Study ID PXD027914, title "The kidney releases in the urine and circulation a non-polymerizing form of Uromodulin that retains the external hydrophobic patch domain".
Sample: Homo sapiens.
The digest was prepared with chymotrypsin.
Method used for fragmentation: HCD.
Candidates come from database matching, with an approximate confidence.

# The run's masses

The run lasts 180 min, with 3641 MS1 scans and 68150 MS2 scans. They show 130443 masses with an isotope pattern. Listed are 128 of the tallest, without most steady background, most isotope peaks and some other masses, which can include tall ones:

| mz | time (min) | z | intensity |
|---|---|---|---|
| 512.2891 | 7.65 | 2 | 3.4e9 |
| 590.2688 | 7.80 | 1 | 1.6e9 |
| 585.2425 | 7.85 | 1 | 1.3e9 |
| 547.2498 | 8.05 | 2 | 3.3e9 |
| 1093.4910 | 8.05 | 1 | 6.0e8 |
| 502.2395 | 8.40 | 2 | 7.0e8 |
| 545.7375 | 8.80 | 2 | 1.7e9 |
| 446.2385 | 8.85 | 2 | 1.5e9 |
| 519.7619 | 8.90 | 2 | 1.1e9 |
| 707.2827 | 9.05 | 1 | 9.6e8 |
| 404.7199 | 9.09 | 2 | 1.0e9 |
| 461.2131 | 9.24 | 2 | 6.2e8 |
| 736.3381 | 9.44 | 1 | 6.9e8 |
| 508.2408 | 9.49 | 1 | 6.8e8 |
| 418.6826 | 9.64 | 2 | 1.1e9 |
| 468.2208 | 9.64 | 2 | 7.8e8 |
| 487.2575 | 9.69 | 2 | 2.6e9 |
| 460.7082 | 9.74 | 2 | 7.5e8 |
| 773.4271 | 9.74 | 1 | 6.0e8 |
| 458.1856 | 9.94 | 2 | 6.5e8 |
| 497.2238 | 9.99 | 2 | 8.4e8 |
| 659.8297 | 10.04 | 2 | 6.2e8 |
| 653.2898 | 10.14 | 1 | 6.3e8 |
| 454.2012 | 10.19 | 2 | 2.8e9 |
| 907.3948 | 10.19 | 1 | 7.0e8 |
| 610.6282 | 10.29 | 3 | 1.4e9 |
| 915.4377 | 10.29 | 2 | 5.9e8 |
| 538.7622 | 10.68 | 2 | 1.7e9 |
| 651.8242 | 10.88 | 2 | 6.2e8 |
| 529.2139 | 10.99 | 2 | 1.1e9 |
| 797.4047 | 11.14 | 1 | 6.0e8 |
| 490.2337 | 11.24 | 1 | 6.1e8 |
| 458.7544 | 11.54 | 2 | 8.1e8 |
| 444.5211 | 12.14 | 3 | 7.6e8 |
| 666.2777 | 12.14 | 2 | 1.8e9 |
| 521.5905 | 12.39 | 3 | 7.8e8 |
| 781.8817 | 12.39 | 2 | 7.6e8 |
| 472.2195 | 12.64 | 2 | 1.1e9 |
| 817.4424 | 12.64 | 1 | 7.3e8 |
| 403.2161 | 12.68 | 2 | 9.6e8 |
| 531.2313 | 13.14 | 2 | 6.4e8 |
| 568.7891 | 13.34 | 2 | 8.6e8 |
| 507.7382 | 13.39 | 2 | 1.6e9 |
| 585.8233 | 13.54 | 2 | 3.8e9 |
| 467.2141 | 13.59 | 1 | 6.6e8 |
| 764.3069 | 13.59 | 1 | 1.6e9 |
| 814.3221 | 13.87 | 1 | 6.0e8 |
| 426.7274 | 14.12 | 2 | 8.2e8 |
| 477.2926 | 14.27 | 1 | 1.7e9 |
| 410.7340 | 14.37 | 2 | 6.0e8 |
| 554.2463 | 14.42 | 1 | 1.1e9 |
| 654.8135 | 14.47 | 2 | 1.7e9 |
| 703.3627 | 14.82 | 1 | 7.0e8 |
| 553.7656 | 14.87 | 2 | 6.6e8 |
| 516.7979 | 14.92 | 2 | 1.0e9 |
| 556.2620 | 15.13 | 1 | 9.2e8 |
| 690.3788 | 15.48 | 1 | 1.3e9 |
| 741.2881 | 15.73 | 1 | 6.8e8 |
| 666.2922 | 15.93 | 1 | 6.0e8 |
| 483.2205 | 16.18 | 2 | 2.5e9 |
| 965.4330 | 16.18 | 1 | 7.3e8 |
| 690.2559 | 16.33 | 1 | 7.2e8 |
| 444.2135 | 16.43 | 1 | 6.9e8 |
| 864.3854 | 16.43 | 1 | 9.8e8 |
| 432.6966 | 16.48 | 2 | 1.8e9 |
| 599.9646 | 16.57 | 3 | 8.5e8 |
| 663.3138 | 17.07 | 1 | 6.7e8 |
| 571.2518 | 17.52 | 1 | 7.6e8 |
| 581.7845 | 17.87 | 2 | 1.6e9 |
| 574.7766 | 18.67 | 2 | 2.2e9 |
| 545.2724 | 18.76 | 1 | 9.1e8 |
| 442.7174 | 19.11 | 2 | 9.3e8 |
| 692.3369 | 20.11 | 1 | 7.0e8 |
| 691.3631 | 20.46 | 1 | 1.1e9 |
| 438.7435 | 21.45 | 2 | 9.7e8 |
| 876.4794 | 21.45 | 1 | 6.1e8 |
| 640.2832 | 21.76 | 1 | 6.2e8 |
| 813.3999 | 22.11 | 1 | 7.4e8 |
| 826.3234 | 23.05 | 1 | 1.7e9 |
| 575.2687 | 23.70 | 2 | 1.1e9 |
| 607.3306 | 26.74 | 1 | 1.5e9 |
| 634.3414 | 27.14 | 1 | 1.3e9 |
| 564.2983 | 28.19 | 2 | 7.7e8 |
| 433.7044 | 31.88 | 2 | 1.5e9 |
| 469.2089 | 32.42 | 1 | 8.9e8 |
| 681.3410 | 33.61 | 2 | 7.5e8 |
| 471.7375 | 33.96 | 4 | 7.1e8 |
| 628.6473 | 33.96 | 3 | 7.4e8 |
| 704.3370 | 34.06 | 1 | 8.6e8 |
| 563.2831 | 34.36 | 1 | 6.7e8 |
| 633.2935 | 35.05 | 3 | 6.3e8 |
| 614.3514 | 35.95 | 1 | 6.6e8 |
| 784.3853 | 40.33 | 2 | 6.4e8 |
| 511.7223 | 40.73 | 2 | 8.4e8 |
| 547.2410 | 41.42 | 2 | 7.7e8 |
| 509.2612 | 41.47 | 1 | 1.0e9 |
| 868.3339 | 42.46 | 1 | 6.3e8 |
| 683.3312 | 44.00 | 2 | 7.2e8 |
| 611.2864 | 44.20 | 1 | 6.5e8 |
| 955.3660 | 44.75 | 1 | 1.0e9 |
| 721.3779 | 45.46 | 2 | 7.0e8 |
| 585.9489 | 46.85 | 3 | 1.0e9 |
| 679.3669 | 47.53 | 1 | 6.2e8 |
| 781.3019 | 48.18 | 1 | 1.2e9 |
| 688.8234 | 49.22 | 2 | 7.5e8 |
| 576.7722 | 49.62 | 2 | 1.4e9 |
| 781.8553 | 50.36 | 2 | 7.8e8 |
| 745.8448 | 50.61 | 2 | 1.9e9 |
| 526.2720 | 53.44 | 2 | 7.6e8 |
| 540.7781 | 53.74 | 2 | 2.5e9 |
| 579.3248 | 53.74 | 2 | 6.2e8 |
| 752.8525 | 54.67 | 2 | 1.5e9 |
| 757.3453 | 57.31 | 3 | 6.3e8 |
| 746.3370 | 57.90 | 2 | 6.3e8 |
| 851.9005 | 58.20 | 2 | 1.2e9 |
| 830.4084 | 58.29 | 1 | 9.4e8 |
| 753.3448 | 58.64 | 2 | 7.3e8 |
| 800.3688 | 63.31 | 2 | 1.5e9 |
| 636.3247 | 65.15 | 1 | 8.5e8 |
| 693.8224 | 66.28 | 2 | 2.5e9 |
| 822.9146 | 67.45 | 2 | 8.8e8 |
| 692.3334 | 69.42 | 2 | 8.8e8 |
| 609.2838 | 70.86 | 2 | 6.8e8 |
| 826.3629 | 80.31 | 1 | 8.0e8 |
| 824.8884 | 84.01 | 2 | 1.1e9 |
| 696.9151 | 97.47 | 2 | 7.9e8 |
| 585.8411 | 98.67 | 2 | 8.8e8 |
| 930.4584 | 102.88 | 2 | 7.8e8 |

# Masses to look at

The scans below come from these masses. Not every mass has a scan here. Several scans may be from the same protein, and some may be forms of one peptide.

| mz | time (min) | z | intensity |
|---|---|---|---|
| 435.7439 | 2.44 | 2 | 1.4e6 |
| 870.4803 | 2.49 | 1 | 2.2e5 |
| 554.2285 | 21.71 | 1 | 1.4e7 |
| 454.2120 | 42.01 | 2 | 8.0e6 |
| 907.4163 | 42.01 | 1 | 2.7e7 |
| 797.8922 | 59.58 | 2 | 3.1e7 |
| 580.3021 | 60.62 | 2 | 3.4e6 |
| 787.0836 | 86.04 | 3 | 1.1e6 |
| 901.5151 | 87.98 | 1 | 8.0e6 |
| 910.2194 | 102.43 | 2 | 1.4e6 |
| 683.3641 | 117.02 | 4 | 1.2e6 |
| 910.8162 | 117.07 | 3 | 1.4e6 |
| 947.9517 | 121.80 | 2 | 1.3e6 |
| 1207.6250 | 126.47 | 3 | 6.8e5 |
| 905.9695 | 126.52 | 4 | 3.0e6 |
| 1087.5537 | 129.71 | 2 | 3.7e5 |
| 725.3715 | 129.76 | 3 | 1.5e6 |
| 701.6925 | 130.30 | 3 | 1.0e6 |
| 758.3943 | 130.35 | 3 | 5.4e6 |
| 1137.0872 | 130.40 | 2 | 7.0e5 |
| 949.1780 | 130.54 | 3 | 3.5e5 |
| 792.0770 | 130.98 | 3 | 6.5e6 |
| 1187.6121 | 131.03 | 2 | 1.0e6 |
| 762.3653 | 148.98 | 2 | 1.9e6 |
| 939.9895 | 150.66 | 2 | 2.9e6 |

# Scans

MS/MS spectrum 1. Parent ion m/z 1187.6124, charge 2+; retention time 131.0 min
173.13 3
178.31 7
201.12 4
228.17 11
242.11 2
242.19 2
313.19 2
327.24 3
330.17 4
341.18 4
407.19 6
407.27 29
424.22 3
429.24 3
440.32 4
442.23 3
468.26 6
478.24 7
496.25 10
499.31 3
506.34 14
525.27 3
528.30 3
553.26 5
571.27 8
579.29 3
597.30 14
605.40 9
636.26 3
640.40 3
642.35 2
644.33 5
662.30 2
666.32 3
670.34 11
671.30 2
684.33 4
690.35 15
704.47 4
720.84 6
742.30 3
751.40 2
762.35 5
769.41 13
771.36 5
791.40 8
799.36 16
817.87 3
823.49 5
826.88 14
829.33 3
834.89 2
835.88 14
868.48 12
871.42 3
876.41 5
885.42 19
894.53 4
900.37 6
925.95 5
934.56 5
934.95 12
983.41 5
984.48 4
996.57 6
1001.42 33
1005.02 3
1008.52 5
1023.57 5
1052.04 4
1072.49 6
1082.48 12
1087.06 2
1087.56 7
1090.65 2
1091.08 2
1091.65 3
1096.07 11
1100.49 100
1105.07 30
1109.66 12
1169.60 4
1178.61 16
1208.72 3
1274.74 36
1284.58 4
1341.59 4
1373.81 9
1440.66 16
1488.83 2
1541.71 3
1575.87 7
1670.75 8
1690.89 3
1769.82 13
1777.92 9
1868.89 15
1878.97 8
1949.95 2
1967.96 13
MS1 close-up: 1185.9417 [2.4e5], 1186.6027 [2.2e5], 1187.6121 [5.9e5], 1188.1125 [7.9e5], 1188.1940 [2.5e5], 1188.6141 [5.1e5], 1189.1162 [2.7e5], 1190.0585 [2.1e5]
Peptide: TVASHTSDSDVPSGVTEVVVKLF
ID confidence: high
Protein: Clusterin (CLU, P10909)
Peak identities: 173.13 is a2, 201.12 is b2, 228.17 is VK internal, 242.11 is PSG internal, 242.19 is KL internal, 327.24 is VVK internal, 330.17 is VTE internal, 341.18 is b4-18, 407.27 is y3, 429.24 is VTEV internal, 440.32 is VVKL internal, 442.23 is PSGVT internal, 468.26 is a5, 478.24 is b5-18, 496.25 is b5, 506.34 is y4, 571.27 is PSGVTE internal, 579.29 is b6-18, 597.30 is b6, 605.40 is y5, 662.30 is b14-18^2, 666.32 is b7-18, 671.30 is b14^2, 684.33 is b7, 704.47 is y6, 720.84 is b15^2, 762.35 is b16-18^2, 771.36 is b16^2, 799.36 is b8, 826.88 is b17-18^2, 835.88 is b17^2, 876.41 is b18-18^2, 885.42 is b18^2, 925.95 is b19-18^2, 934.56 is y8, 934.95 is b19^2, 983.41 is b10-18, 984.48 is b20^2, 1001.42 is b10, 1008.52 is y19^2, 1052.04 is y20^2, 1072.49 is a11, 1082.48 is b11-18, 1087.56 is y21^2, 1090.65 is y10, 1091.65 is y10 M+1, 1096.07 is b22-18^2, 1100.49 is b11, 1105.07 is b22^2, 1178.61 is precursor-18^2, 1274.74 is y12, 1284.58 is b13, 1341.59 is b14, 1373.81 is y13, 1440.66 is b15, 1488.83 is y14, 1541.71 is b16, 1575.87 is y15, 1670.75 is b17, 1690.89 is y16, 1769.82 is b18, 1777.92 is y17, 1868.89 is b19, 1878.97 is y18, 1949.95 is b20-18, 1967.96 is b20

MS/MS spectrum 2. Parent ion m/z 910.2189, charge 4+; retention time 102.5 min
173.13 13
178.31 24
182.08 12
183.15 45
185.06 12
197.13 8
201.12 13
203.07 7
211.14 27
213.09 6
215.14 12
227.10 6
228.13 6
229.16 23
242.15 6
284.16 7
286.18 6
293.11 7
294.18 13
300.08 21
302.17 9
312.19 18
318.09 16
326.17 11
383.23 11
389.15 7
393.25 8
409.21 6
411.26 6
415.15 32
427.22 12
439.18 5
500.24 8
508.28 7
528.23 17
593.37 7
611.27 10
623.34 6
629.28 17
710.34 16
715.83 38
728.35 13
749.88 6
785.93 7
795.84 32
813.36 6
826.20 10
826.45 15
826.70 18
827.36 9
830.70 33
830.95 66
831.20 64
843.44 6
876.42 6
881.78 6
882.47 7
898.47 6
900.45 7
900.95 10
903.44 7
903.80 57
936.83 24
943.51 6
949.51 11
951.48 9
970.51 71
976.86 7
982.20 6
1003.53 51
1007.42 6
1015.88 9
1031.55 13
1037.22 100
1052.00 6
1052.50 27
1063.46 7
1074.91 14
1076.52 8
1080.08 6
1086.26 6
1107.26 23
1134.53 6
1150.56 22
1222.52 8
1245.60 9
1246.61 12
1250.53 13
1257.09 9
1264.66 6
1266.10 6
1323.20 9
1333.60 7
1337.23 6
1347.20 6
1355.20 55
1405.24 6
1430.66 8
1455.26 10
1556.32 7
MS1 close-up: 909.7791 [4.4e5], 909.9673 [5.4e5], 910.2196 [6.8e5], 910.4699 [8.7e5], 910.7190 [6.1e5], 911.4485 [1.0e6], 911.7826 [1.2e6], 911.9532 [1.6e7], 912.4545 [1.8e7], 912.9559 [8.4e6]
Peptide: DSDPITVTVPVEVSRKNPKFM[Oxidation]ETVAEKALQEY picked at isotope +1
ID confidence: fairly high
Protein: Clusterin (CLU, P10909)
Peak identities: 182.08 is y1, 185.06 is b2-18, 203.07 is b2, 284.16 is TVT-18 internal, 293.11 is y2-18, 294.18 is PIT-18 internal, 300.08 is b3-18, 302.17 is TVT internal, 312.19 is PIT internal, 318.09 is b3, 326.17 is DPI internal, 411.26 is PITV internal, 415.15 is b4, 427.22 is DPIT internal, 439.18 is y3, 500.24 is a5, 528.23 is b5, 611.27 is b6-18, 629.28 is b6, 710.34 is b7-18, 728.35 is b7, 830.70 is y29^4, 830.95 is y29^4 M+1, 831.20 is y29^4 M+2, 900.45 is y15^2, 900.95 is y15^2 M+1, 903.80 is y23^3, 936.83 is y24^3, 951.48 is y8, 970.51 is y25^3, 1003.53 is y26^3, 1037.22 is y27^3, 1074.91 is y28^3, 1107.26 is y29^3, 1323.20 is y23-64^2, 1355.20 is y23^2, 1455.26 is y25^2

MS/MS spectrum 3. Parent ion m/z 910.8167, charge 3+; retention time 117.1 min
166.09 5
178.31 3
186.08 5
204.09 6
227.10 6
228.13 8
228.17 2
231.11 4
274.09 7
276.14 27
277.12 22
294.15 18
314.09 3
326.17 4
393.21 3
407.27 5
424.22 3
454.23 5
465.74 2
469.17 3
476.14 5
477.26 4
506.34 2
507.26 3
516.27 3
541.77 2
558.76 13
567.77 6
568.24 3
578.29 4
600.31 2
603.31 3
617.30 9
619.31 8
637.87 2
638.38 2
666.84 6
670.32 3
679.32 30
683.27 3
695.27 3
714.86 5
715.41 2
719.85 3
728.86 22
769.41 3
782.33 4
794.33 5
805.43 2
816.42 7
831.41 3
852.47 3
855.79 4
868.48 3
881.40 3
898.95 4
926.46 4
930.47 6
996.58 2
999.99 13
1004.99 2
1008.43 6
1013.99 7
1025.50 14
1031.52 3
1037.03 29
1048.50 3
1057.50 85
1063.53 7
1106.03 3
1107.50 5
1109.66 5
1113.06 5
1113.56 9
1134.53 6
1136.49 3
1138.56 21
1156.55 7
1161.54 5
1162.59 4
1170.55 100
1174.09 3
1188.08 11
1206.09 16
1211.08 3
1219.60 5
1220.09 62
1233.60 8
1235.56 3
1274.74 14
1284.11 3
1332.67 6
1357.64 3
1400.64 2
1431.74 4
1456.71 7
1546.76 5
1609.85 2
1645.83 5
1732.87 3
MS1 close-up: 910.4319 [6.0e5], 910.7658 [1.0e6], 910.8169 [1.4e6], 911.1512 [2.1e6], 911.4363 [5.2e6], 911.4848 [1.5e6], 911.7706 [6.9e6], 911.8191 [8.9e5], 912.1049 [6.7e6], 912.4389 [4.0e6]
Against scan 1, this peptide measures about 356.22 Da heavier. The peaks in common include that scan's y3, y4 and y12. Moved by the same mass, divided by the ion's charge: that scan's b5 to 852.47 (b8 here), b10 to 1357.64 (b13 here), b11 to 1456.71 (b14 here), b15^2 to 898.95 (b18^2 here), b17^2 to 1013.99 (b20^2 here).
Peptide: RVTTVASHTSDSDVPSGVTEVVVKLF
ID confidence: fairly high
Protein: Clusterin (CLU, P10909)
Peak identities: 166.09 is y1, 407.27 is y3, 477.26 is b9^2, 506.34 is y4, 578.29 is b11^2, 637.87 is y12^2, 638.38 is y12^2 M+1, 670.32 is b13-18^2, 679.32 is b13^2, 715.41 is b7, 719.85 is b14-18^2, 728.86 is b14^2, 852.47 is b8, 898.95 is b18^2, 1004.99 is b20-18^2, 1013.99 is b20^2, 1063.53 is b21^2, 1113.06 is b22^2, 1113.56 is b22^2 M+1, 1138.56 is b11-17, 1162.59 is b23^2, 1274.74 is y12, 1357.64 is b13, 1456.71 is b14

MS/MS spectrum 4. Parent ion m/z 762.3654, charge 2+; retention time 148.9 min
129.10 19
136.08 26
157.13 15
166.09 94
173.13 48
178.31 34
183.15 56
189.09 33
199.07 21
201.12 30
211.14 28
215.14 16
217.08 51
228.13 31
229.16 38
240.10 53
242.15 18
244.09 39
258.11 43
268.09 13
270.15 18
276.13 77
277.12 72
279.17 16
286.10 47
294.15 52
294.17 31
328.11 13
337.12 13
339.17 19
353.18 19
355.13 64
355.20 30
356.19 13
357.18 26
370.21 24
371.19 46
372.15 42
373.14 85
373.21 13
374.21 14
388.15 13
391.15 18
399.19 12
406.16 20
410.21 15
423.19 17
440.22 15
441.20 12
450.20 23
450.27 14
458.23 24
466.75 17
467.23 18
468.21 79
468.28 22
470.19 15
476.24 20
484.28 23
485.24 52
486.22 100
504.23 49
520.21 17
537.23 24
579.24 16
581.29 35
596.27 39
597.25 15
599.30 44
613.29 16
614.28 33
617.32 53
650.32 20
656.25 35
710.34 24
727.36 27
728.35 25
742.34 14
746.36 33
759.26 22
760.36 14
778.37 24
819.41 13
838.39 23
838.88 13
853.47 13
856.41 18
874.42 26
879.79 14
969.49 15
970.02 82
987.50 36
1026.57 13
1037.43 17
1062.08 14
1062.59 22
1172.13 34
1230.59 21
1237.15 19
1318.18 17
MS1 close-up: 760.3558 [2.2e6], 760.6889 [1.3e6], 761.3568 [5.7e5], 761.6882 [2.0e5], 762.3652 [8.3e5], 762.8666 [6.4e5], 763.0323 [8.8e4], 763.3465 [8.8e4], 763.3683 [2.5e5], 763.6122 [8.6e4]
Peptide: N[Deamidated]TSSLLEQLNEQF
ID confidence: high
Protein: Clusterin (CLU, P10909)
Peak identities: 166.09 is y1, 189.09 is a2, 199.07 is b2-18, 217.08 is b2, 276.13 is y2-18, 277.12 is y2-17, 286.10 is b3-18, 294.15 is y2, 339.17 is LNE-18 internal, 353.18 is LEQ-18 internal, 356.19 is QLN internal, 357.18 is LNE internal, 371.19 is LEQ internal, 372.15 is NEQ internal, 373.14 is b4-18, 391.15 is b4, 406.16 is y3-17, 423.19 is y3, 476.24 is a5, 484.28 is LLEQ internal, 485.24 is EQLN internal, 486.22 is b5-18, 504.23 is b5, 520.21 is y4-17, 537.23 is y4, 599.30 is b6-18, 617.32 is b6, 650.32 is y5, 728.35 is b7-18, 746.36 is b7, 760.36 is y6-18, 778.37 is y6, 856.41 is b8-18, 874.42 is b8, 969.49 is b9-18, 987.50 is b9, 1230.59 is b11

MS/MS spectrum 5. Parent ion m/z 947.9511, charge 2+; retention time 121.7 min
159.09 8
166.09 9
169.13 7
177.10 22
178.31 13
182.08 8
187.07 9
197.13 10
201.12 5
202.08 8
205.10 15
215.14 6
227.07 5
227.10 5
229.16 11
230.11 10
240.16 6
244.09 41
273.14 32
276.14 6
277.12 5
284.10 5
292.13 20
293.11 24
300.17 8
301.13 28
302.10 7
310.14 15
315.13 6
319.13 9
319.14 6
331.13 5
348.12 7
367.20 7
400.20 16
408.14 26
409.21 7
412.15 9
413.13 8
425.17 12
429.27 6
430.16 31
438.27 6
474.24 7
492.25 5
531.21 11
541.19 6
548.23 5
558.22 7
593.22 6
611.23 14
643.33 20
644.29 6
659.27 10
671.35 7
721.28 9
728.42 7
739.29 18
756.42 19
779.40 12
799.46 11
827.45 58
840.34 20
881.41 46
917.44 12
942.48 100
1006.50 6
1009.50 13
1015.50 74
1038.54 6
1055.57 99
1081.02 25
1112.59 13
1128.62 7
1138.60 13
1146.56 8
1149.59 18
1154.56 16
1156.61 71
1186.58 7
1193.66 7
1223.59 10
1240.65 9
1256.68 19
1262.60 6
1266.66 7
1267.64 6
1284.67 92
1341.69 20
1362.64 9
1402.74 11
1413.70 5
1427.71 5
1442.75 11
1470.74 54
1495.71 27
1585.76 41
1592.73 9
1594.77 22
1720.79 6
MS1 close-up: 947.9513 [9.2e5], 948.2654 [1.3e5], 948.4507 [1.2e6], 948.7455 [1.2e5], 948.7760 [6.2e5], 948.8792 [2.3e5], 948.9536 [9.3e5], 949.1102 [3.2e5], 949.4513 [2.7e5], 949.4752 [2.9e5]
Peptide: NWVSRLAN[Deamidated]LTQGEDQY
ID confidence: high
Protein: Clusterin (CLU, P10909)
Peak identities: 159.09 is Imm-W, 182.08 is y1, 187.07 is AN[Deamidated] internal, 197.13 is LT-18 internal, 215.14 is LT internal, 230.11 is TQ internal, 244.09 is DQ internal, 273.14 is a2, 284.10 is b2-17, 292.13 is y2-18, 293.11 is y2-17, 301.13 is b2, 302.10 is GED internal, 310.14 is y2, 315.13 is QGE internal, 400.20 is b3, 408.14 is y3-17, 425.17 is y3, 430.16 is QGED internal, 593.22 is y5-18, 611.23 is y5, 643.33 is b5, 671.35 is b12^2, 721.28 is y6-18, 728.42 is a6, 739.29 is y6, 756.42 is b6, 799.46 is a7, 827.45 is b7, 840.34 is y7, 942.48 is b8, 1038.54 is b9-17, 1055.57 is b9, 1128.62 is a10, 1138.60 is b10-18, 1156.61 is b10, 1256.68 is a11, 1266.66 is b11-18, 1267.64 is b11-17, 1284.67 is b11, 1341.69 is b12, 1442.75 is a13, 1470.74 is b13, 1495.71 is y13, 1585.76 is b14, 1594.77 is y14

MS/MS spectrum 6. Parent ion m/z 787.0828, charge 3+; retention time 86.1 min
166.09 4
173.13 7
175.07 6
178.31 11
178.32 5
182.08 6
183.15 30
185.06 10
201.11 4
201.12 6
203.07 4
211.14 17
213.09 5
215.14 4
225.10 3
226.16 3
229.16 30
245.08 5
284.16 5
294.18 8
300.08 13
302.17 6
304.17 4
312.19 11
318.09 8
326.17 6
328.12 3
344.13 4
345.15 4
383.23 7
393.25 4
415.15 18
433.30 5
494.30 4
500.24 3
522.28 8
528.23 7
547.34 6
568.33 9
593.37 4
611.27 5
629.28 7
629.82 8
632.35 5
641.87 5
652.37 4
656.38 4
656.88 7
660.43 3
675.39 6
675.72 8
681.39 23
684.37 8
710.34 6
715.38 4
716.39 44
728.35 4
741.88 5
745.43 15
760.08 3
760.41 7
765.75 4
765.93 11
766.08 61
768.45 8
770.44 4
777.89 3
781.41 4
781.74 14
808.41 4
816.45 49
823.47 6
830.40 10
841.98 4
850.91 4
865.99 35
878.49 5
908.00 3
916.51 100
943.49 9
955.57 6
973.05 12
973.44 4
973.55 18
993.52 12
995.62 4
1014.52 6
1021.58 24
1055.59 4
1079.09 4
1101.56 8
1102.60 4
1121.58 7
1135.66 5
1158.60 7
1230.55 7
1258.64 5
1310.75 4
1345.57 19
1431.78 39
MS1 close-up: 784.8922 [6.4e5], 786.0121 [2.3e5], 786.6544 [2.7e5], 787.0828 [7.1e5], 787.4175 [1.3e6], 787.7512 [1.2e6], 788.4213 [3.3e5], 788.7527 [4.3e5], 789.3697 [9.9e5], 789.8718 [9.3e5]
Peptide: DSDPITVTVPVEVSRKNPKFM
ID confidence: fairly high
Protein: Clusterin (CLU, P10909)
Peak identities: 173.13 is TV-28 internal, 175.07 is a2, 183.15 is PI-28 internal, 185.06 is b2-18, 201.12 is TV internal, 203.07 is b2, 211.14 is PI internal, 213.09 is DP internal, 215.14 is IT internal, 226.16 is PK internal, 284.16 is TVT-18 internal, 294.18 is PIT-18 internal, 300.08 is b3-18, 302.17 is TVT internal, 312.19 is PIT internal, 318.09 is b3, 326.17 is DPI internal, 415.15 is b4, 500.24 is a5, 522.28 is y4, 528.23 is b5, 611.27 is b6-18, 629.28 is b6, 681.39 is y18^3, 710.34 is b7-18, 716.39 is y12^2, 728.35 is b7, 765.93 is y13^2, 781.41 is precursor-17^3, 816.45 is y14^2, 865.99 is y15^2, 908.00 is y16-17^2, 916.51 is y16^2, 973.05 is y17^2, 973.55 is y17^2 M+1, 1021.58 is y18^2, 1079.09 is y19^2, 1431.78 is y12

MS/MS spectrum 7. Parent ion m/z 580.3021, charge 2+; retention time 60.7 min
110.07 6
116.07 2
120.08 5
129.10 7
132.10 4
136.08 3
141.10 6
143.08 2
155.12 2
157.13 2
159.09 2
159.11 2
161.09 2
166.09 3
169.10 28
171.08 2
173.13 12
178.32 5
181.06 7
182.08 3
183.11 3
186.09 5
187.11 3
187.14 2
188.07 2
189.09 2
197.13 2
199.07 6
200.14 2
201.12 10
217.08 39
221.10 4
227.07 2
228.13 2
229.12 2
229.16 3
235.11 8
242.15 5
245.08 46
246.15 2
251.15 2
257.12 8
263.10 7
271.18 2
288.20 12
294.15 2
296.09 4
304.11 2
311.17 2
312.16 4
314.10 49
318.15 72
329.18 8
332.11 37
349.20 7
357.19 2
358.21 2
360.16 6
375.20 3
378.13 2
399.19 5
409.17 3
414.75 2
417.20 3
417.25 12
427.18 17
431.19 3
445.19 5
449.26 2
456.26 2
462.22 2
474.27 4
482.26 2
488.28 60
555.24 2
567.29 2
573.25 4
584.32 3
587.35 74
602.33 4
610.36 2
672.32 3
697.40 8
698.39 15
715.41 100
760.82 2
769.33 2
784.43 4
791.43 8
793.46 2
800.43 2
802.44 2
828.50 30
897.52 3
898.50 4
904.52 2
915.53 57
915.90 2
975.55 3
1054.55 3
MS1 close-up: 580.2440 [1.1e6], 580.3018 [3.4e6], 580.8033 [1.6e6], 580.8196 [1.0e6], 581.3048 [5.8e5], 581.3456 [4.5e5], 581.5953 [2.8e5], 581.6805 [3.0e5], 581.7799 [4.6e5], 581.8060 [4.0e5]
Peptide: DESLQVAERL
ID confidence: high
Protein: Clusterin (CLU, P10909)
Peak identities: 132.10 is y1, 173.13 is SL-28 internal, 183.11 is SL-18 internal, 200.14 is QV-28 internal, 201.12 is SL internal, 217.08 is a2, 227.07 is b2-18, 228.13 is QV internal, 242.15 is LQ internal, 245.08 is b2, 271.18 is y2-17, 288.20 is y2, 304.11 is a3, 311.17 is SLQ-18 internal, 314.10 is b3-18, 329.18 is SLQ internal, 332.11 is b3, 349.20 is y6-18^2, 357.19 is AER internal, 358.21 is y6^2, 414.75 is y7^2, 417.20 is a4, 417.25 is y3, 427.18 is b4-18, 445.19 is b4, 449.26 is y8-18^2, 456.26 is VAER internal, 488.28 is y4, 555.24 is b5-18, 573.25 is b5, 587.35 is y5, 672.32 is b6, 697.40 is y6-18, 698.39 is y6-17, 715.41 is y6, 828.50 is y7, 897.52 is y8-18, 898.50 is y8-17, 915.53 is y8

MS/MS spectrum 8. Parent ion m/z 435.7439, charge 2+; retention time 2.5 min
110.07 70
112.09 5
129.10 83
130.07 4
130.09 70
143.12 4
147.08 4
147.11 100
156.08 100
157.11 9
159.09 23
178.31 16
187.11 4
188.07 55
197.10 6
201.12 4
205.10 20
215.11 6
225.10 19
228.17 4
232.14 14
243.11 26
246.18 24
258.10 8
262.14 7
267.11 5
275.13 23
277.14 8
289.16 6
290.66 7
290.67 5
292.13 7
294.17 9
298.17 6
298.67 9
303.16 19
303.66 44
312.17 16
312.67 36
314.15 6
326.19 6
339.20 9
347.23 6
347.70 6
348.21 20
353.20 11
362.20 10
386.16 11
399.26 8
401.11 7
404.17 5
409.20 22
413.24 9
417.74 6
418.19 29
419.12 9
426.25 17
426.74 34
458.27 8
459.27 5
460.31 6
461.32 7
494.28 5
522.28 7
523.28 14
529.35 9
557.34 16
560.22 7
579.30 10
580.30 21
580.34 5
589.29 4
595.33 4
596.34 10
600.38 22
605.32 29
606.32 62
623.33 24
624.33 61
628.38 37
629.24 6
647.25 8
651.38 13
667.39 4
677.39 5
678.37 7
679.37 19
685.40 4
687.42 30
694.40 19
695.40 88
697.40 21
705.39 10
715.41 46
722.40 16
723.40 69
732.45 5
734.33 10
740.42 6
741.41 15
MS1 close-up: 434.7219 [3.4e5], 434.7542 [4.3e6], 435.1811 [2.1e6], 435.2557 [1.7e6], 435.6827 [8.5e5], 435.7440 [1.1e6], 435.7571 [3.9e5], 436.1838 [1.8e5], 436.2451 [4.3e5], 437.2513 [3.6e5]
Peptide: RVTTVASH
ID confidence: high
Protein: Clusterin (CLU, P10909)
Peak identities: 110.07 is Imm-H, 112.09 is Imm-R-17, 156.08 is y1, 225.10 is y2-18, 243.11 is y2, 314.15 is y3, 426.74 is precursor-18^2, 458.27 is b4, 529.35 is a5, 557.34 is b5, 600.38 is a6, 628.38 is b6, 687.42 is a7, 697.40 is b7-18, 715.41 is b7

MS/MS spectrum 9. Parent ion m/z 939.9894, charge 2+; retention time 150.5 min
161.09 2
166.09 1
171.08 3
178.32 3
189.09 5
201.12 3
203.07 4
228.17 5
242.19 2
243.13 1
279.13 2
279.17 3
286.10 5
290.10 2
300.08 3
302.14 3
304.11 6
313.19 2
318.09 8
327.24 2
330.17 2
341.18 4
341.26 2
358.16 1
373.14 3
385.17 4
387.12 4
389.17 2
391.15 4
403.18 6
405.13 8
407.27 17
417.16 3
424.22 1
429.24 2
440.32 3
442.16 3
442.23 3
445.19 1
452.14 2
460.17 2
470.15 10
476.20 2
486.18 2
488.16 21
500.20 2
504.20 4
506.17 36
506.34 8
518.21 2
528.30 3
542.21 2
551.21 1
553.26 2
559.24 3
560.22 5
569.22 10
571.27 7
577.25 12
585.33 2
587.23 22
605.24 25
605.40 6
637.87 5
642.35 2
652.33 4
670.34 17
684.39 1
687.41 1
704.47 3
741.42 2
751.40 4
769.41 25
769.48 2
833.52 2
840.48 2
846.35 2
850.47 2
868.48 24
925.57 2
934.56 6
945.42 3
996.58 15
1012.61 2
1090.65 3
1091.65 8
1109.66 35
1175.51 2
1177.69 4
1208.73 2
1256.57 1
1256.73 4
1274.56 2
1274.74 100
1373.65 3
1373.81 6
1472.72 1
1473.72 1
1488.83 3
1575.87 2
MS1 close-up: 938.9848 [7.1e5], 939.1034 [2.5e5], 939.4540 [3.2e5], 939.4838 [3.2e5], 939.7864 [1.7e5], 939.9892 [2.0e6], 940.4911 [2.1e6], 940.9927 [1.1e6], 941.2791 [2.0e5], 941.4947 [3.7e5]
Against scan 1, the neutral mass is about 495.25 Da lighter. The peaks in common include scan 1's y5, y6, y8, y10, y12, y13, y14 and y15. Shifted by that mass: scan 1's b7 to 189.09 (b2 here), b8 to 304.11 (b3 here), b10 to 506.17 (b5 here), b11 to 605.24 (b6 here), b14 to 846.35 (b9 here).
Peptide: TSDSDVPSGVTEVVVKLF
ID confidence: high
Protein: Clusterin (CLU, P10909)
Peak identities: 161.09 is a2, 166.09 is y1, 171.08 is b2-18, 189.09 is b2, 201.12 is VT internal, 203.07 is SD internal, 228.17 is VK internal, 242.19 is KL internal, 279.17 is y2, 286.10 is b3-18, 290.10 is SDS internal, 300.08 is DSD-18 internal, 302.14 is SDV internal, 304.11 is b3, 318.09 is DSD internal, 327.24 is VVK internal, 330.17 is VTE internal, 341.18 is VPSG internal, 341.26 is VKL internal, 373.14 is b4-18, 391.15 is b4, 405.13 is SDSD internal, 407.27 is y3, 417.16 is DSDV internal, 429.24 is VTEV internal, 440.32 is VVKL internal, 442.23 is PSGVT internal, 488.16 is b5-18, 506.17 is b5, 506.34 is y4, 571.27 is PSGVTE internal, 577.25 is a6, 587.23 is b6-18, 605.24 is b6, 605.40 is y5, 637.87 is y12^2, 687.41 is y13^2, 704.47 is y6, 833.52 is y7, 846.35 is b9, 934.56 is y8, 945.42 is b10, 1090.65 is y10, 1175.51 is b12, 1177.69 is y11, 1256.57 is b13-18, 1256.73 is y12-18, 1274.74 is y12, 1373.65 is b14, 1373.81 is y13, 1472.72 is b15, 1473.72 is b15 M+1, 1488.83 is y14, 1575.87 is y15

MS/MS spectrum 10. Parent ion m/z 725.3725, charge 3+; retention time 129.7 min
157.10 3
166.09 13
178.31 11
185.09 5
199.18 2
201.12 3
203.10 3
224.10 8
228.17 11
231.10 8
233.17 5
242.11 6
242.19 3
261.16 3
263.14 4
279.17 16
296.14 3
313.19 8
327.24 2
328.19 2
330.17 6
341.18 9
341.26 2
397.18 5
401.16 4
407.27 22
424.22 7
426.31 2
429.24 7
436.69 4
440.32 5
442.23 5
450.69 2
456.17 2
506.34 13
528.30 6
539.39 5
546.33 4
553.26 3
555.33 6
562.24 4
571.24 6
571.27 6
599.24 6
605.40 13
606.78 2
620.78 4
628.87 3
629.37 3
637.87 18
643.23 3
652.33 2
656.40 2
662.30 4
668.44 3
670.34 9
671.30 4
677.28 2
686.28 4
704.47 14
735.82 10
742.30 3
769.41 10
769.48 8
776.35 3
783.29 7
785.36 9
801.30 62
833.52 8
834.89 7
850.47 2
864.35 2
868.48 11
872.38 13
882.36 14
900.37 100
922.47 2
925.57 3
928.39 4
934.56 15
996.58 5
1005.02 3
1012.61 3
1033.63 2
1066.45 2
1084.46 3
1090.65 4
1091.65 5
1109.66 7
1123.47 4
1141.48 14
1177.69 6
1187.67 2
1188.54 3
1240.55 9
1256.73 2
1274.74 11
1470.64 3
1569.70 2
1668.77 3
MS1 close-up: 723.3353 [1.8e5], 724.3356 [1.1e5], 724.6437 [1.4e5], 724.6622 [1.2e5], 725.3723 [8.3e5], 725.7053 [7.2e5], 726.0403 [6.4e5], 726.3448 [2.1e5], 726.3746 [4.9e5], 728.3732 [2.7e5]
Compared with scan 1, the neutral mass is about 200.11 Da lighter. Shared peaks include that scan's y3, y4, y5, y6, y8, y10 and y12. Moved by the same mass: that scan's b5 to 296.14 (b3 here), b6 to 397.18 (b4 here), b8 to 599.24 (b6 here), b10 to 801.30 (b8 here), b11 to 900.37 (b9 here).
Peptide: ASHTSDSDVPSGVTEVVVKLF
ID confidence: high
Protein: Clusterin (CLU, P10909)
Peak identities: 157.10 is GV internal, 166.09 is y1, 185.09 is PS internal, 201.12 is VT internal, 203.10 is TE-28 internal, 224.10 is PSG-18 internal, 228.17 is VK internal, 231.10 is TE internal, 242.11 is PSG internal, 242.19 is KL internal, 261.16 is y2-18, 279.17 is y2, 296.14 is b3, 327.24 is VVK internal, 328.19 is EVV internal, 330.17 is VTE internal, 341.18 is VPSG internal, 341.26 is VKL internal, 397.18 is b4, 401.16 is b8^2, 407.27 is y3, 426.31 is VVVK internal, 429.24 is VTEV internal, 440.32 is VVKL internal, 442.23 is PSGVT internal, 450.69 is b9^2, 506.34 is y4, 562.24 is b12-18^2, 571.24 is b12^2, 571.27 is PSGVTE internal, 599.24 is b6, 605.40 is y5, 620.78 is b13^2, 628.87 is y12-18^2, 629.37 is y12-18^2 M+1, 637.87 is y12^2, 662.30 is b14-18^2, 671.30 is b14^2, 686.28 is b7, 704.47 is y6, 735.82 is b15^2, 776.35 is b16-18^2, 783.29 is b8-18, 785.36 is b16^2, 801.30 is b8, 833.52 is y7, 834.89 is b17^2, 872.38 is a9, 882.36 is b9-18, 900.37 is b9, 934.56 is y8, 1005.02 is b20^2, 1033.63 is y9, 1066.45 is b11-18, 1084.46 is b11, 1090.65 is y10, 1091.65 is y10 M+1, 1123.47 is b12-18, 1141.48 is b12, 1177.69 is y11, 1240.55 is b13, 1256.73 is y12-18, 1274.74 is y12, 1470.64 is b15, 1569.70 is b16, 1668.77 is b17

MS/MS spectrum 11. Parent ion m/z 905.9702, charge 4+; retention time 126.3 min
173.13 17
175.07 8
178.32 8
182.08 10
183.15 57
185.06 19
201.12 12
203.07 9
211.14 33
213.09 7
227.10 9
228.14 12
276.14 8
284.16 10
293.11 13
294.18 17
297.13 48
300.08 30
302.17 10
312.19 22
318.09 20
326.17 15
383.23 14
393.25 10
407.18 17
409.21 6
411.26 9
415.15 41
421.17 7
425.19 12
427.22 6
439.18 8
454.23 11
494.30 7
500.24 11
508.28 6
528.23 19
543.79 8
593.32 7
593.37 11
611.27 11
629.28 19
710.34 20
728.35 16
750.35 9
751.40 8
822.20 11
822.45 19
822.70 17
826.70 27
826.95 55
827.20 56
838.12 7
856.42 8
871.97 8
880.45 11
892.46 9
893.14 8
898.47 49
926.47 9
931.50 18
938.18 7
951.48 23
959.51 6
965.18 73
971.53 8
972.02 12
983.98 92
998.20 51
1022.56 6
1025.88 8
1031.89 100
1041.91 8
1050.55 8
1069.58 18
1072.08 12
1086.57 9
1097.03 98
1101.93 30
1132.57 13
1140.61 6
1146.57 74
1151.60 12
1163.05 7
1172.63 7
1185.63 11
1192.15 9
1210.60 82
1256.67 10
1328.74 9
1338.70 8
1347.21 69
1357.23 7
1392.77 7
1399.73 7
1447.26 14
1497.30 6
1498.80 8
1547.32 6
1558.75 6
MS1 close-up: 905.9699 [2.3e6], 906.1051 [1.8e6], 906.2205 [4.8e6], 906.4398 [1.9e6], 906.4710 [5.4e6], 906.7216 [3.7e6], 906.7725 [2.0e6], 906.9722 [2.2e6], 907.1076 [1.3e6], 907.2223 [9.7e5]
Compared with scan 6, the neutral mass is about 1261.63 Da heavier. Shared peaks include scan 6's b2, b3, b4, b5, b6 and b7. Moved by the same mass, divided by the ion's charge: scan 6's y12^2 to 1347.21 (y23^2 here), y14^2 to 1447.26 (y25^2 here), y16^2 to 1547.32 (y27^2 here), y18^3 to 1101.93 (y29^3 here).
Peptide: DSDPITVTVPVEVSRKNPKFMETVAEKALQEY
ID confidence: high
Protein: Clusterin (CLU, P10909)
Peak identities: 175.07 is a2, 182.08 is y1, 185.06 is b2-18, 203.07 is b2, 284.16 is TVT-18 internal, 293.11 is y2-18, 294.18 is PIT-18 internal, 300.08 is b3-18, 302.17 is TVT internal, 312.19 is PIT internal, 318.09 is b3, 326.17 is DPI internal, 411.26 is PITV internal, 415.15 is b4, 421.17 is y3-18, 427.22 is DPIT internal, 439.18 is y3, 500.24 is a5, 528.23 is b5, 611.27 is b6-18, 629.28 is b6, 710.34 is b7-18, 728.35 is b7, 751.40 is y6, 826.70 is y29^4, 826.95 is y29^4 M+1, 827.20 is y29^4 M+2, 880.45 is y7, 892.46 is y15^2, 898.47 is y23^3, 931.50 is y24^3, 951.48 is y8, 959.51 is b18-17^2, 965.18 is y25^3, 998.20 is y26^3, 1031.89 is y27^3, 1050.55 is y9, 1069.58 is y28^3, 1101.93 is y29^3, 1151.60 is y10, 1338.70 is y23-17^2, 1347.21 is y23^2, 1447.26 is y25^2, 1547.32 is y27^2, 1558.75 is y13

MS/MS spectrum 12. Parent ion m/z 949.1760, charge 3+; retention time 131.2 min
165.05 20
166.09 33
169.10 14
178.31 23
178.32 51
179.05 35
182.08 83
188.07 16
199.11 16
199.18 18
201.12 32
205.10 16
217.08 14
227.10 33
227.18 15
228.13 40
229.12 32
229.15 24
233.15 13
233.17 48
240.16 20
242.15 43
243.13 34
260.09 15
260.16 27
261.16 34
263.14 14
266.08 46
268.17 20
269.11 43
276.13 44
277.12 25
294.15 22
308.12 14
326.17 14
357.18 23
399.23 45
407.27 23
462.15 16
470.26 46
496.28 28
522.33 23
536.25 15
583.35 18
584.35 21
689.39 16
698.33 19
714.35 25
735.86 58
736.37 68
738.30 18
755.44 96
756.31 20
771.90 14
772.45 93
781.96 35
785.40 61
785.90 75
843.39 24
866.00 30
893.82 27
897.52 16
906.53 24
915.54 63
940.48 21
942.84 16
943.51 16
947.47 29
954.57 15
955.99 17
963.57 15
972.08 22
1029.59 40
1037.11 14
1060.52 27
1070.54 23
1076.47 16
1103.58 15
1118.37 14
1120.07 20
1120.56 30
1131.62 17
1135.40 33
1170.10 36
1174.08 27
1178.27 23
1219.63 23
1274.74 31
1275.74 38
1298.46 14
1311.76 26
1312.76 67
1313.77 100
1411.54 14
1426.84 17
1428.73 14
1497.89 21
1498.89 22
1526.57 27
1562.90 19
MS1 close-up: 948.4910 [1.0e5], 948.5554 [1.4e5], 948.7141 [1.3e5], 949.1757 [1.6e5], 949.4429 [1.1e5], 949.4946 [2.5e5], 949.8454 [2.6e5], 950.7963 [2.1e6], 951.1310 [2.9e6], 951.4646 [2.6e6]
Peptide: LRVTTVASHTSDSDVPSGVTEVVVKLF picked at isotope +2
ID confidence: low
Protein: Clusterin (CLU, P10909), if the peptide is right
Peak identities: 166.09 is y1, 261.16 is y2-18, 407.27 is y3, 735.86 is b14^2, 736.37 is b14^2 M+1, 785.40 is b15^2, 785.90 is b15^2 M+1, 942.84 is precursor-17^3, 1120.07 is b22^2, 1120.56 is b22^2 M+1, 1274.74 is y12, 1275.74 is y12 M+1

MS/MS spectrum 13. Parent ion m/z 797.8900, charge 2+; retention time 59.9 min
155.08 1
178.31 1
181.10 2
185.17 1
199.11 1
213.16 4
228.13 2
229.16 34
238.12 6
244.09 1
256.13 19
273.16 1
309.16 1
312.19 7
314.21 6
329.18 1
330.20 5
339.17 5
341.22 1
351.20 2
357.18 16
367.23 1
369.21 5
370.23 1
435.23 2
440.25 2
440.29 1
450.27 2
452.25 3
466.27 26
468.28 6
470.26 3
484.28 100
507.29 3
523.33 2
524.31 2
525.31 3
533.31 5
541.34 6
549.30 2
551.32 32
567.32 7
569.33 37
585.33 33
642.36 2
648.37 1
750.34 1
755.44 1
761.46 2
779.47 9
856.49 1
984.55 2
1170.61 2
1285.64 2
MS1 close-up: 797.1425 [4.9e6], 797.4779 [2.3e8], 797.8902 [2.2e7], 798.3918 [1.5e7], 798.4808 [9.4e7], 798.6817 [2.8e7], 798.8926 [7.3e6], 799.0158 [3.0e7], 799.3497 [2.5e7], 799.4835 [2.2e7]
Against scan 5, this peptide measures about 300.12 Da lighter. Moved by the same mass: that scan's b8 to 642.36 (b6 here), b9 to 755.44 (b7 here), b10 to 856.49 (b8 here), b11 to 984.55 (b9 here), b13 to 1170.61 (b11 here).
Peptide: VSRLAN[Deamidated]LTQGEDQY
ID confidence: medium
Protein: Clusterin (CLU, P10909), if the peptide is right
Peak identities: 642.36 is b6, 755.44 is b7, 856.49 is b8, 984.55 is b9, 1170.61 is b11, 1285.64 is b12

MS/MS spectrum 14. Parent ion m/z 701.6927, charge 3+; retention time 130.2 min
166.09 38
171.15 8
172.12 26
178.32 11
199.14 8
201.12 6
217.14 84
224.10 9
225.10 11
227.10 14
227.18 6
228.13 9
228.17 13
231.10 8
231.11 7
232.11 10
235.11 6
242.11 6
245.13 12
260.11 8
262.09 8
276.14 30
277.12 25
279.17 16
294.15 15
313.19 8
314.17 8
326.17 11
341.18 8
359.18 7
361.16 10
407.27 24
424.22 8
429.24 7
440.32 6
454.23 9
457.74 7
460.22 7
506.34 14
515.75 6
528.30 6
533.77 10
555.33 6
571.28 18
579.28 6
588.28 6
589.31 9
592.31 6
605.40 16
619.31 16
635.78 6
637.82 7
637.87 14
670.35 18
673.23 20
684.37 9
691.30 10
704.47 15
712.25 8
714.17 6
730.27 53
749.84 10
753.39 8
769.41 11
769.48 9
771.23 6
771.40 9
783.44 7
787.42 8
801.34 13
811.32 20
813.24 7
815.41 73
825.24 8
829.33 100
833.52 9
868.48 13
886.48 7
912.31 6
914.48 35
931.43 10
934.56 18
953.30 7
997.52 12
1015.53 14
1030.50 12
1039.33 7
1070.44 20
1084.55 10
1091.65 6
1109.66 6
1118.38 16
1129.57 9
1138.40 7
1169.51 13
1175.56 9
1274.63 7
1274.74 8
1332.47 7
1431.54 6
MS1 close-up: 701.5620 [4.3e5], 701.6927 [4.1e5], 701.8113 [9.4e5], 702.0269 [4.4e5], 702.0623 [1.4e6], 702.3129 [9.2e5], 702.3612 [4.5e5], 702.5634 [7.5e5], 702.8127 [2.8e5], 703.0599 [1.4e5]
Compared with scan 10, this peptide measures about 71.04 Da lighter. The peaks in common include that scan's y3, y4, y5, y6, y7, y8, y12 and y12^2. Moved by the same mass: scan 10's b3 to 225.10 (b2 here), b8 to 730.27 (b7 here), b9 to 829.33 (b8 here), b12 to 1070.44 (b11 here), b13 to 1169.51 (b12 here).
Peptide: SHTSDSDVPSGVTEVVVKLF
ID confidence: high
Protein: Clusterin (CLU, P10909)
Peak identities: 166.09 is y1, 224.10 is PSG-18 internal, 225.10 is b2, 242.11 is PSG internal, 279.17 is y2, 341.18 is VPSG internal, 407.27 is y3, 429.24 is VTEV internal, 440.32 is VVKL internal, 506.34 is y4, 605.40 is y5, 635.78 is b13^2, 637.87 is y12^2, 691.30 is b14-18^2, 704.47 is y6, 712.25 is b7-18, 730.27 is b7, 749.84 is b15^2, 801.34 is a8, 811.32 is b8-18, 829.33 is b8, 833.52 is y7, 934.56 is y8, 1070.44 is b11, 1169.51 is b12, 1274.74 is y12

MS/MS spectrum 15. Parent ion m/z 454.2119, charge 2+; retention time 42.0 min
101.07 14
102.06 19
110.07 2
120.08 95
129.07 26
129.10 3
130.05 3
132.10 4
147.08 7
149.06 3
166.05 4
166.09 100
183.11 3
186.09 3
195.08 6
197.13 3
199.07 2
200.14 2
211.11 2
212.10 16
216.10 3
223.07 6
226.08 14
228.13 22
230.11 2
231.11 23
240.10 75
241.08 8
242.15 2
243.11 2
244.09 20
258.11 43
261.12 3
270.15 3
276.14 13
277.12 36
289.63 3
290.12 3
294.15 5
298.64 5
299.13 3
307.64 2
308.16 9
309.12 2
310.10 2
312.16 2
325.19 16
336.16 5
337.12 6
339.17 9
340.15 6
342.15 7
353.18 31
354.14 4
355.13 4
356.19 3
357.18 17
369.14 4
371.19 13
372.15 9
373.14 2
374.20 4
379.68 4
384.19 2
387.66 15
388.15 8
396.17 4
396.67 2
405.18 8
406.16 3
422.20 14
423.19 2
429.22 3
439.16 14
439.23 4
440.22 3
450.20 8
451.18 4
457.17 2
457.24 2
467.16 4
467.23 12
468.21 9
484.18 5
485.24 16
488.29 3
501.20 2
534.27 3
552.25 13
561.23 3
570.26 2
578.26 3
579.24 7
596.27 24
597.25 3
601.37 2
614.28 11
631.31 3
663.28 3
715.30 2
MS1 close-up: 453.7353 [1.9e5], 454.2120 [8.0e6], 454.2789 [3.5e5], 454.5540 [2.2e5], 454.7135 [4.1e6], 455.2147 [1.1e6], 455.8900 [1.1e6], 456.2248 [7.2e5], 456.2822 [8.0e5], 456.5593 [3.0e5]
Relative to scan 4, this peptide measures about 616.31 Da lighter. Shared peaks include that scan's y1, y2 and y3. Shifted by that mass: scan 4's b8 to 258.11 (b2 here), b9 to 371.19 (b3 here), b11 to 614.28 (b5 here).
Peptide: EQLNEQF
ID confidence: fairly high
Other possibilities: QENLEQF (very low)
More than one sequence is compatible with the scan.
Protein: Clusterin (CLU, P10909)
Peak identities (first sequence): 101.07 is Imm-Q, 102.06 is a1, 120.08 is Imm-F, 166.09 is y1, 200.14 is LN-28 internal, 216.10 is NE-28 internal, 226.08 is NE-18 internal, 228.13 is LN internal, 230.11 is a2, 240.10 is b2-18, 241.08 is b2-17, 242.15 is QL internal, 244.09 is NE internal, 258.11 is b2, 276.14 is y2-18, 277.12 is y2-17, 294.15 is y2, 339.17 is LNE-18 internal, 353.18 is b3-18, 354.14 is NEQ-18 internal, 356.19 is QLN internal, 357.18 is LNE internal, 371.19 is b3, 372.15 is NEQ internal, 405.18 is y3-18, 406.16 is y3-17, 423.19 is y3, 457.24 is a4, 467.23 is b4-18, 468.21 is b4-17, 485.24 is b4, 596.27 is b5-18, 597.25 is b5-17, 614.28 is b5

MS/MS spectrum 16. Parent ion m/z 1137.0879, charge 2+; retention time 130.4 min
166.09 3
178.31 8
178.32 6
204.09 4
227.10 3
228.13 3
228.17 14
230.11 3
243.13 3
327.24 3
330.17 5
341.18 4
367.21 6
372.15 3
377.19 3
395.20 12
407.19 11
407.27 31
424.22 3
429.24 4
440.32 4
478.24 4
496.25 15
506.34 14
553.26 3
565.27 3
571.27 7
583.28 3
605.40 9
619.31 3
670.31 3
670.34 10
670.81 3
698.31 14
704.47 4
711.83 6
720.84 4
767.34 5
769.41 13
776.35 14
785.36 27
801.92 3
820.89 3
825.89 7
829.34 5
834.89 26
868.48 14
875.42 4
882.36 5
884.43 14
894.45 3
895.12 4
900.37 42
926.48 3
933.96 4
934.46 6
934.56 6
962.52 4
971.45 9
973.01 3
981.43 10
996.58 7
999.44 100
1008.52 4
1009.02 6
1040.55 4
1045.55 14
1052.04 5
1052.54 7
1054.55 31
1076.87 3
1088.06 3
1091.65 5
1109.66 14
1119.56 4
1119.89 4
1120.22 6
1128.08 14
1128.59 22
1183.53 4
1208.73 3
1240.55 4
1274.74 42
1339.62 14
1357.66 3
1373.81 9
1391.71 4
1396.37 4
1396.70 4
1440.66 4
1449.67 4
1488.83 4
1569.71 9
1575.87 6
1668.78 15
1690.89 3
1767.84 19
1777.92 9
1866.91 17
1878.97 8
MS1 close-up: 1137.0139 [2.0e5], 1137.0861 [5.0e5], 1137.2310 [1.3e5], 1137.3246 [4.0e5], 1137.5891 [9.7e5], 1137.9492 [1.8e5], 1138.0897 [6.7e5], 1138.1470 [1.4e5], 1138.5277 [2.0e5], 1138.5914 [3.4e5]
Compared with scan 10, this peptide measures about 99.07 Da heavier. Recurring here: that scan's y1, y3, y4, y5, y6, y8 and y12. Moved by the same mass: scan 10's b3 to 395.20 (b4 here), b4 to 496.25 (b5 here), b6 to 698.31 (b7 here), b8 to 900.37 (b9 here), b9 to 999.44 (b10 here).
Peptide: VASHTSDSDVPSGVTEVVVKLF
ID confidence: high
Protein: Clusterin (CLU, P10909)
Peak identities: 166.09 is y1, 228.17 is VK internal, 327.24 is VVK internal, 330.17 is VTE internal, 341.18 is VPSG internal, 367.21 is a4, 377.19 is b4-18, 395.20 is b4, 407.27 is y3, 429.24 is VTEV internal, 440.32 is VVKL internal, 478.24 is b5-18, 496.25 is b5, 506.34 is y4, 565.27 is b6-18, 571.27 is PSGVTE internal, 583.28 is b6, 605.40 is y5, 670.31 is b14^2, 670.81 is b14^2 M+1, 698.31 is b7, 704.47 is y6, 711.83 is b15-18^2, 720.84 is b15^2, 776.35 is b16-18^2, 825.89 is b17-18^2, 834.89 is b17^2, 875.42 is b18-18^2, 882.36 is b9-18, 884.43 is b18^2, 900.37 is b9, 933.96 is b19^2, 934.46 is b19^2 M+1, 934.56 is y8, 971.45 is a10, 981.43 is b10-18, 999.44 is b10, 1008.52 is y19^2, 1009.02 is y19^2 M+1, 1045.55 is b21-18^2, 1052.04 is y20^2, 1052.54 is y20^2 M+1, 1054.55 is b21^2, 1128.08 is precursor-18^2, 1128.59 is precursor-17^2, 1183.53 is b12, 1240.55 is b13, 1274.74 is y12, 1339.62 is b14, 1373.81 is y13, 1440.66 is b15, 1488.83 is y14, 1569.71 is b16, 1575.87 is y15, 1668.78 is b17, 1690.89 is y16, 1767.84 is b18, 1777.92 is y17, 1866.91 is b19, 1878.97 is y18

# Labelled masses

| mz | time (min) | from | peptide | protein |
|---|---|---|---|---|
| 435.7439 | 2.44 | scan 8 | RVTTVASH | CLU |
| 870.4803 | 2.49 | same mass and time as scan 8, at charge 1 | RVTTVASH | CLU |
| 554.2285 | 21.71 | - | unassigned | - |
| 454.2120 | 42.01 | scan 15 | EQLNEQF | CLU |
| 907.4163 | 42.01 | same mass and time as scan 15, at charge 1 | EQLNEQF | CLU |
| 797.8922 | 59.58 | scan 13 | VSRLAN[Deamidated]LTQGEDQY (uncertain) | CLU, if the peptide is right |
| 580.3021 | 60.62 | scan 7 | DESLQVAERL | CLU |
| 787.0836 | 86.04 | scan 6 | DSDPITVTVPVEVSRKNPKFM | CLU |
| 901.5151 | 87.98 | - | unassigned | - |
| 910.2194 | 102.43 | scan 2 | DSDPITVTVPVEVSRKNPKFM[Oxidation]ETVAEKALQEY picked at isotope +1 | CLU |
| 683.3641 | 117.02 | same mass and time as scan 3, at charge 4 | RVTTVASHTSDSDVPSGVTEVVVKLF | CLU |
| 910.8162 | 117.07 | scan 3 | RVTTVASHTSDSDVPSGVTEVVVKLF | CLU |
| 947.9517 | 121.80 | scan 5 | NWVSRLAN[Deamidated]LTQGEDQY | CLU |
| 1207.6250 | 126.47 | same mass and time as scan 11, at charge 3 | DSDPITVTVPVEVSRKNPKFMETVAEKALQEY | CLU |
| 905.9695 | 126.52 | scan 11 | DSDPITVTVPVEVSRKNPKFMETVAEKALQEY | CLU |
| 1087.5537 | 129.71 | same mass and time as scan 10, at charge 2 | ASHTSDSDVPSGVTEVVVKLF | CLU |
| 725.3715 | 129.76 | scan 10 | ASHTSDSDVPSGVTEVVVKLF | CLU |
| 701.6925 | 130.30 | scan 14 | SHTSDSDVPSGVTEVVVKLF | CLU |
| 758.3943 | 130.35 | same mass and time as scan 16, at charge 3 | VASHTSDSDVPSGVTEVVVKLF | CLU |
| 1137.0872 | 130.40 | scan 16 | VASHTSDSDVPSGVTEVVVKLF | CLU |
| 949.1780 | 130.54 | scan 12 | LRVTTVASHTSDSDVPSGVTEVVVKLF picked at isotope +2 (uncertain) | CLU, if the peptide is right |
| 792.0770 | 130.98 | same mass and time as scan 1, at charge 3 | TVASHTSDSDVPSGVTEVVVKLF | CLU |
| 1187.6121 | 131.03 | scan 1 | TVASHTSDSDVPSGVTEVVVKLF | CLU |
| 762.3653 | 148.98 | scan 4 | N[Deamidated]TSSLLEQLNEQF | CLU |
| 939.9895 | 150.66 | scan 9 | TSDSDVPSGVTEVVVKLF | CLU |

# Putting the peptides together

- Scans 1, 2, 3, 4, 5, 6, 7, 8, 9, 10, 11, 14, 15 and 16: 13 peptides of Clusterin (CLU, P10909). These scans cover residues 328-337, 354-382 and 385-442 of its 449 residues. Scans 12 and 13 may belong here too.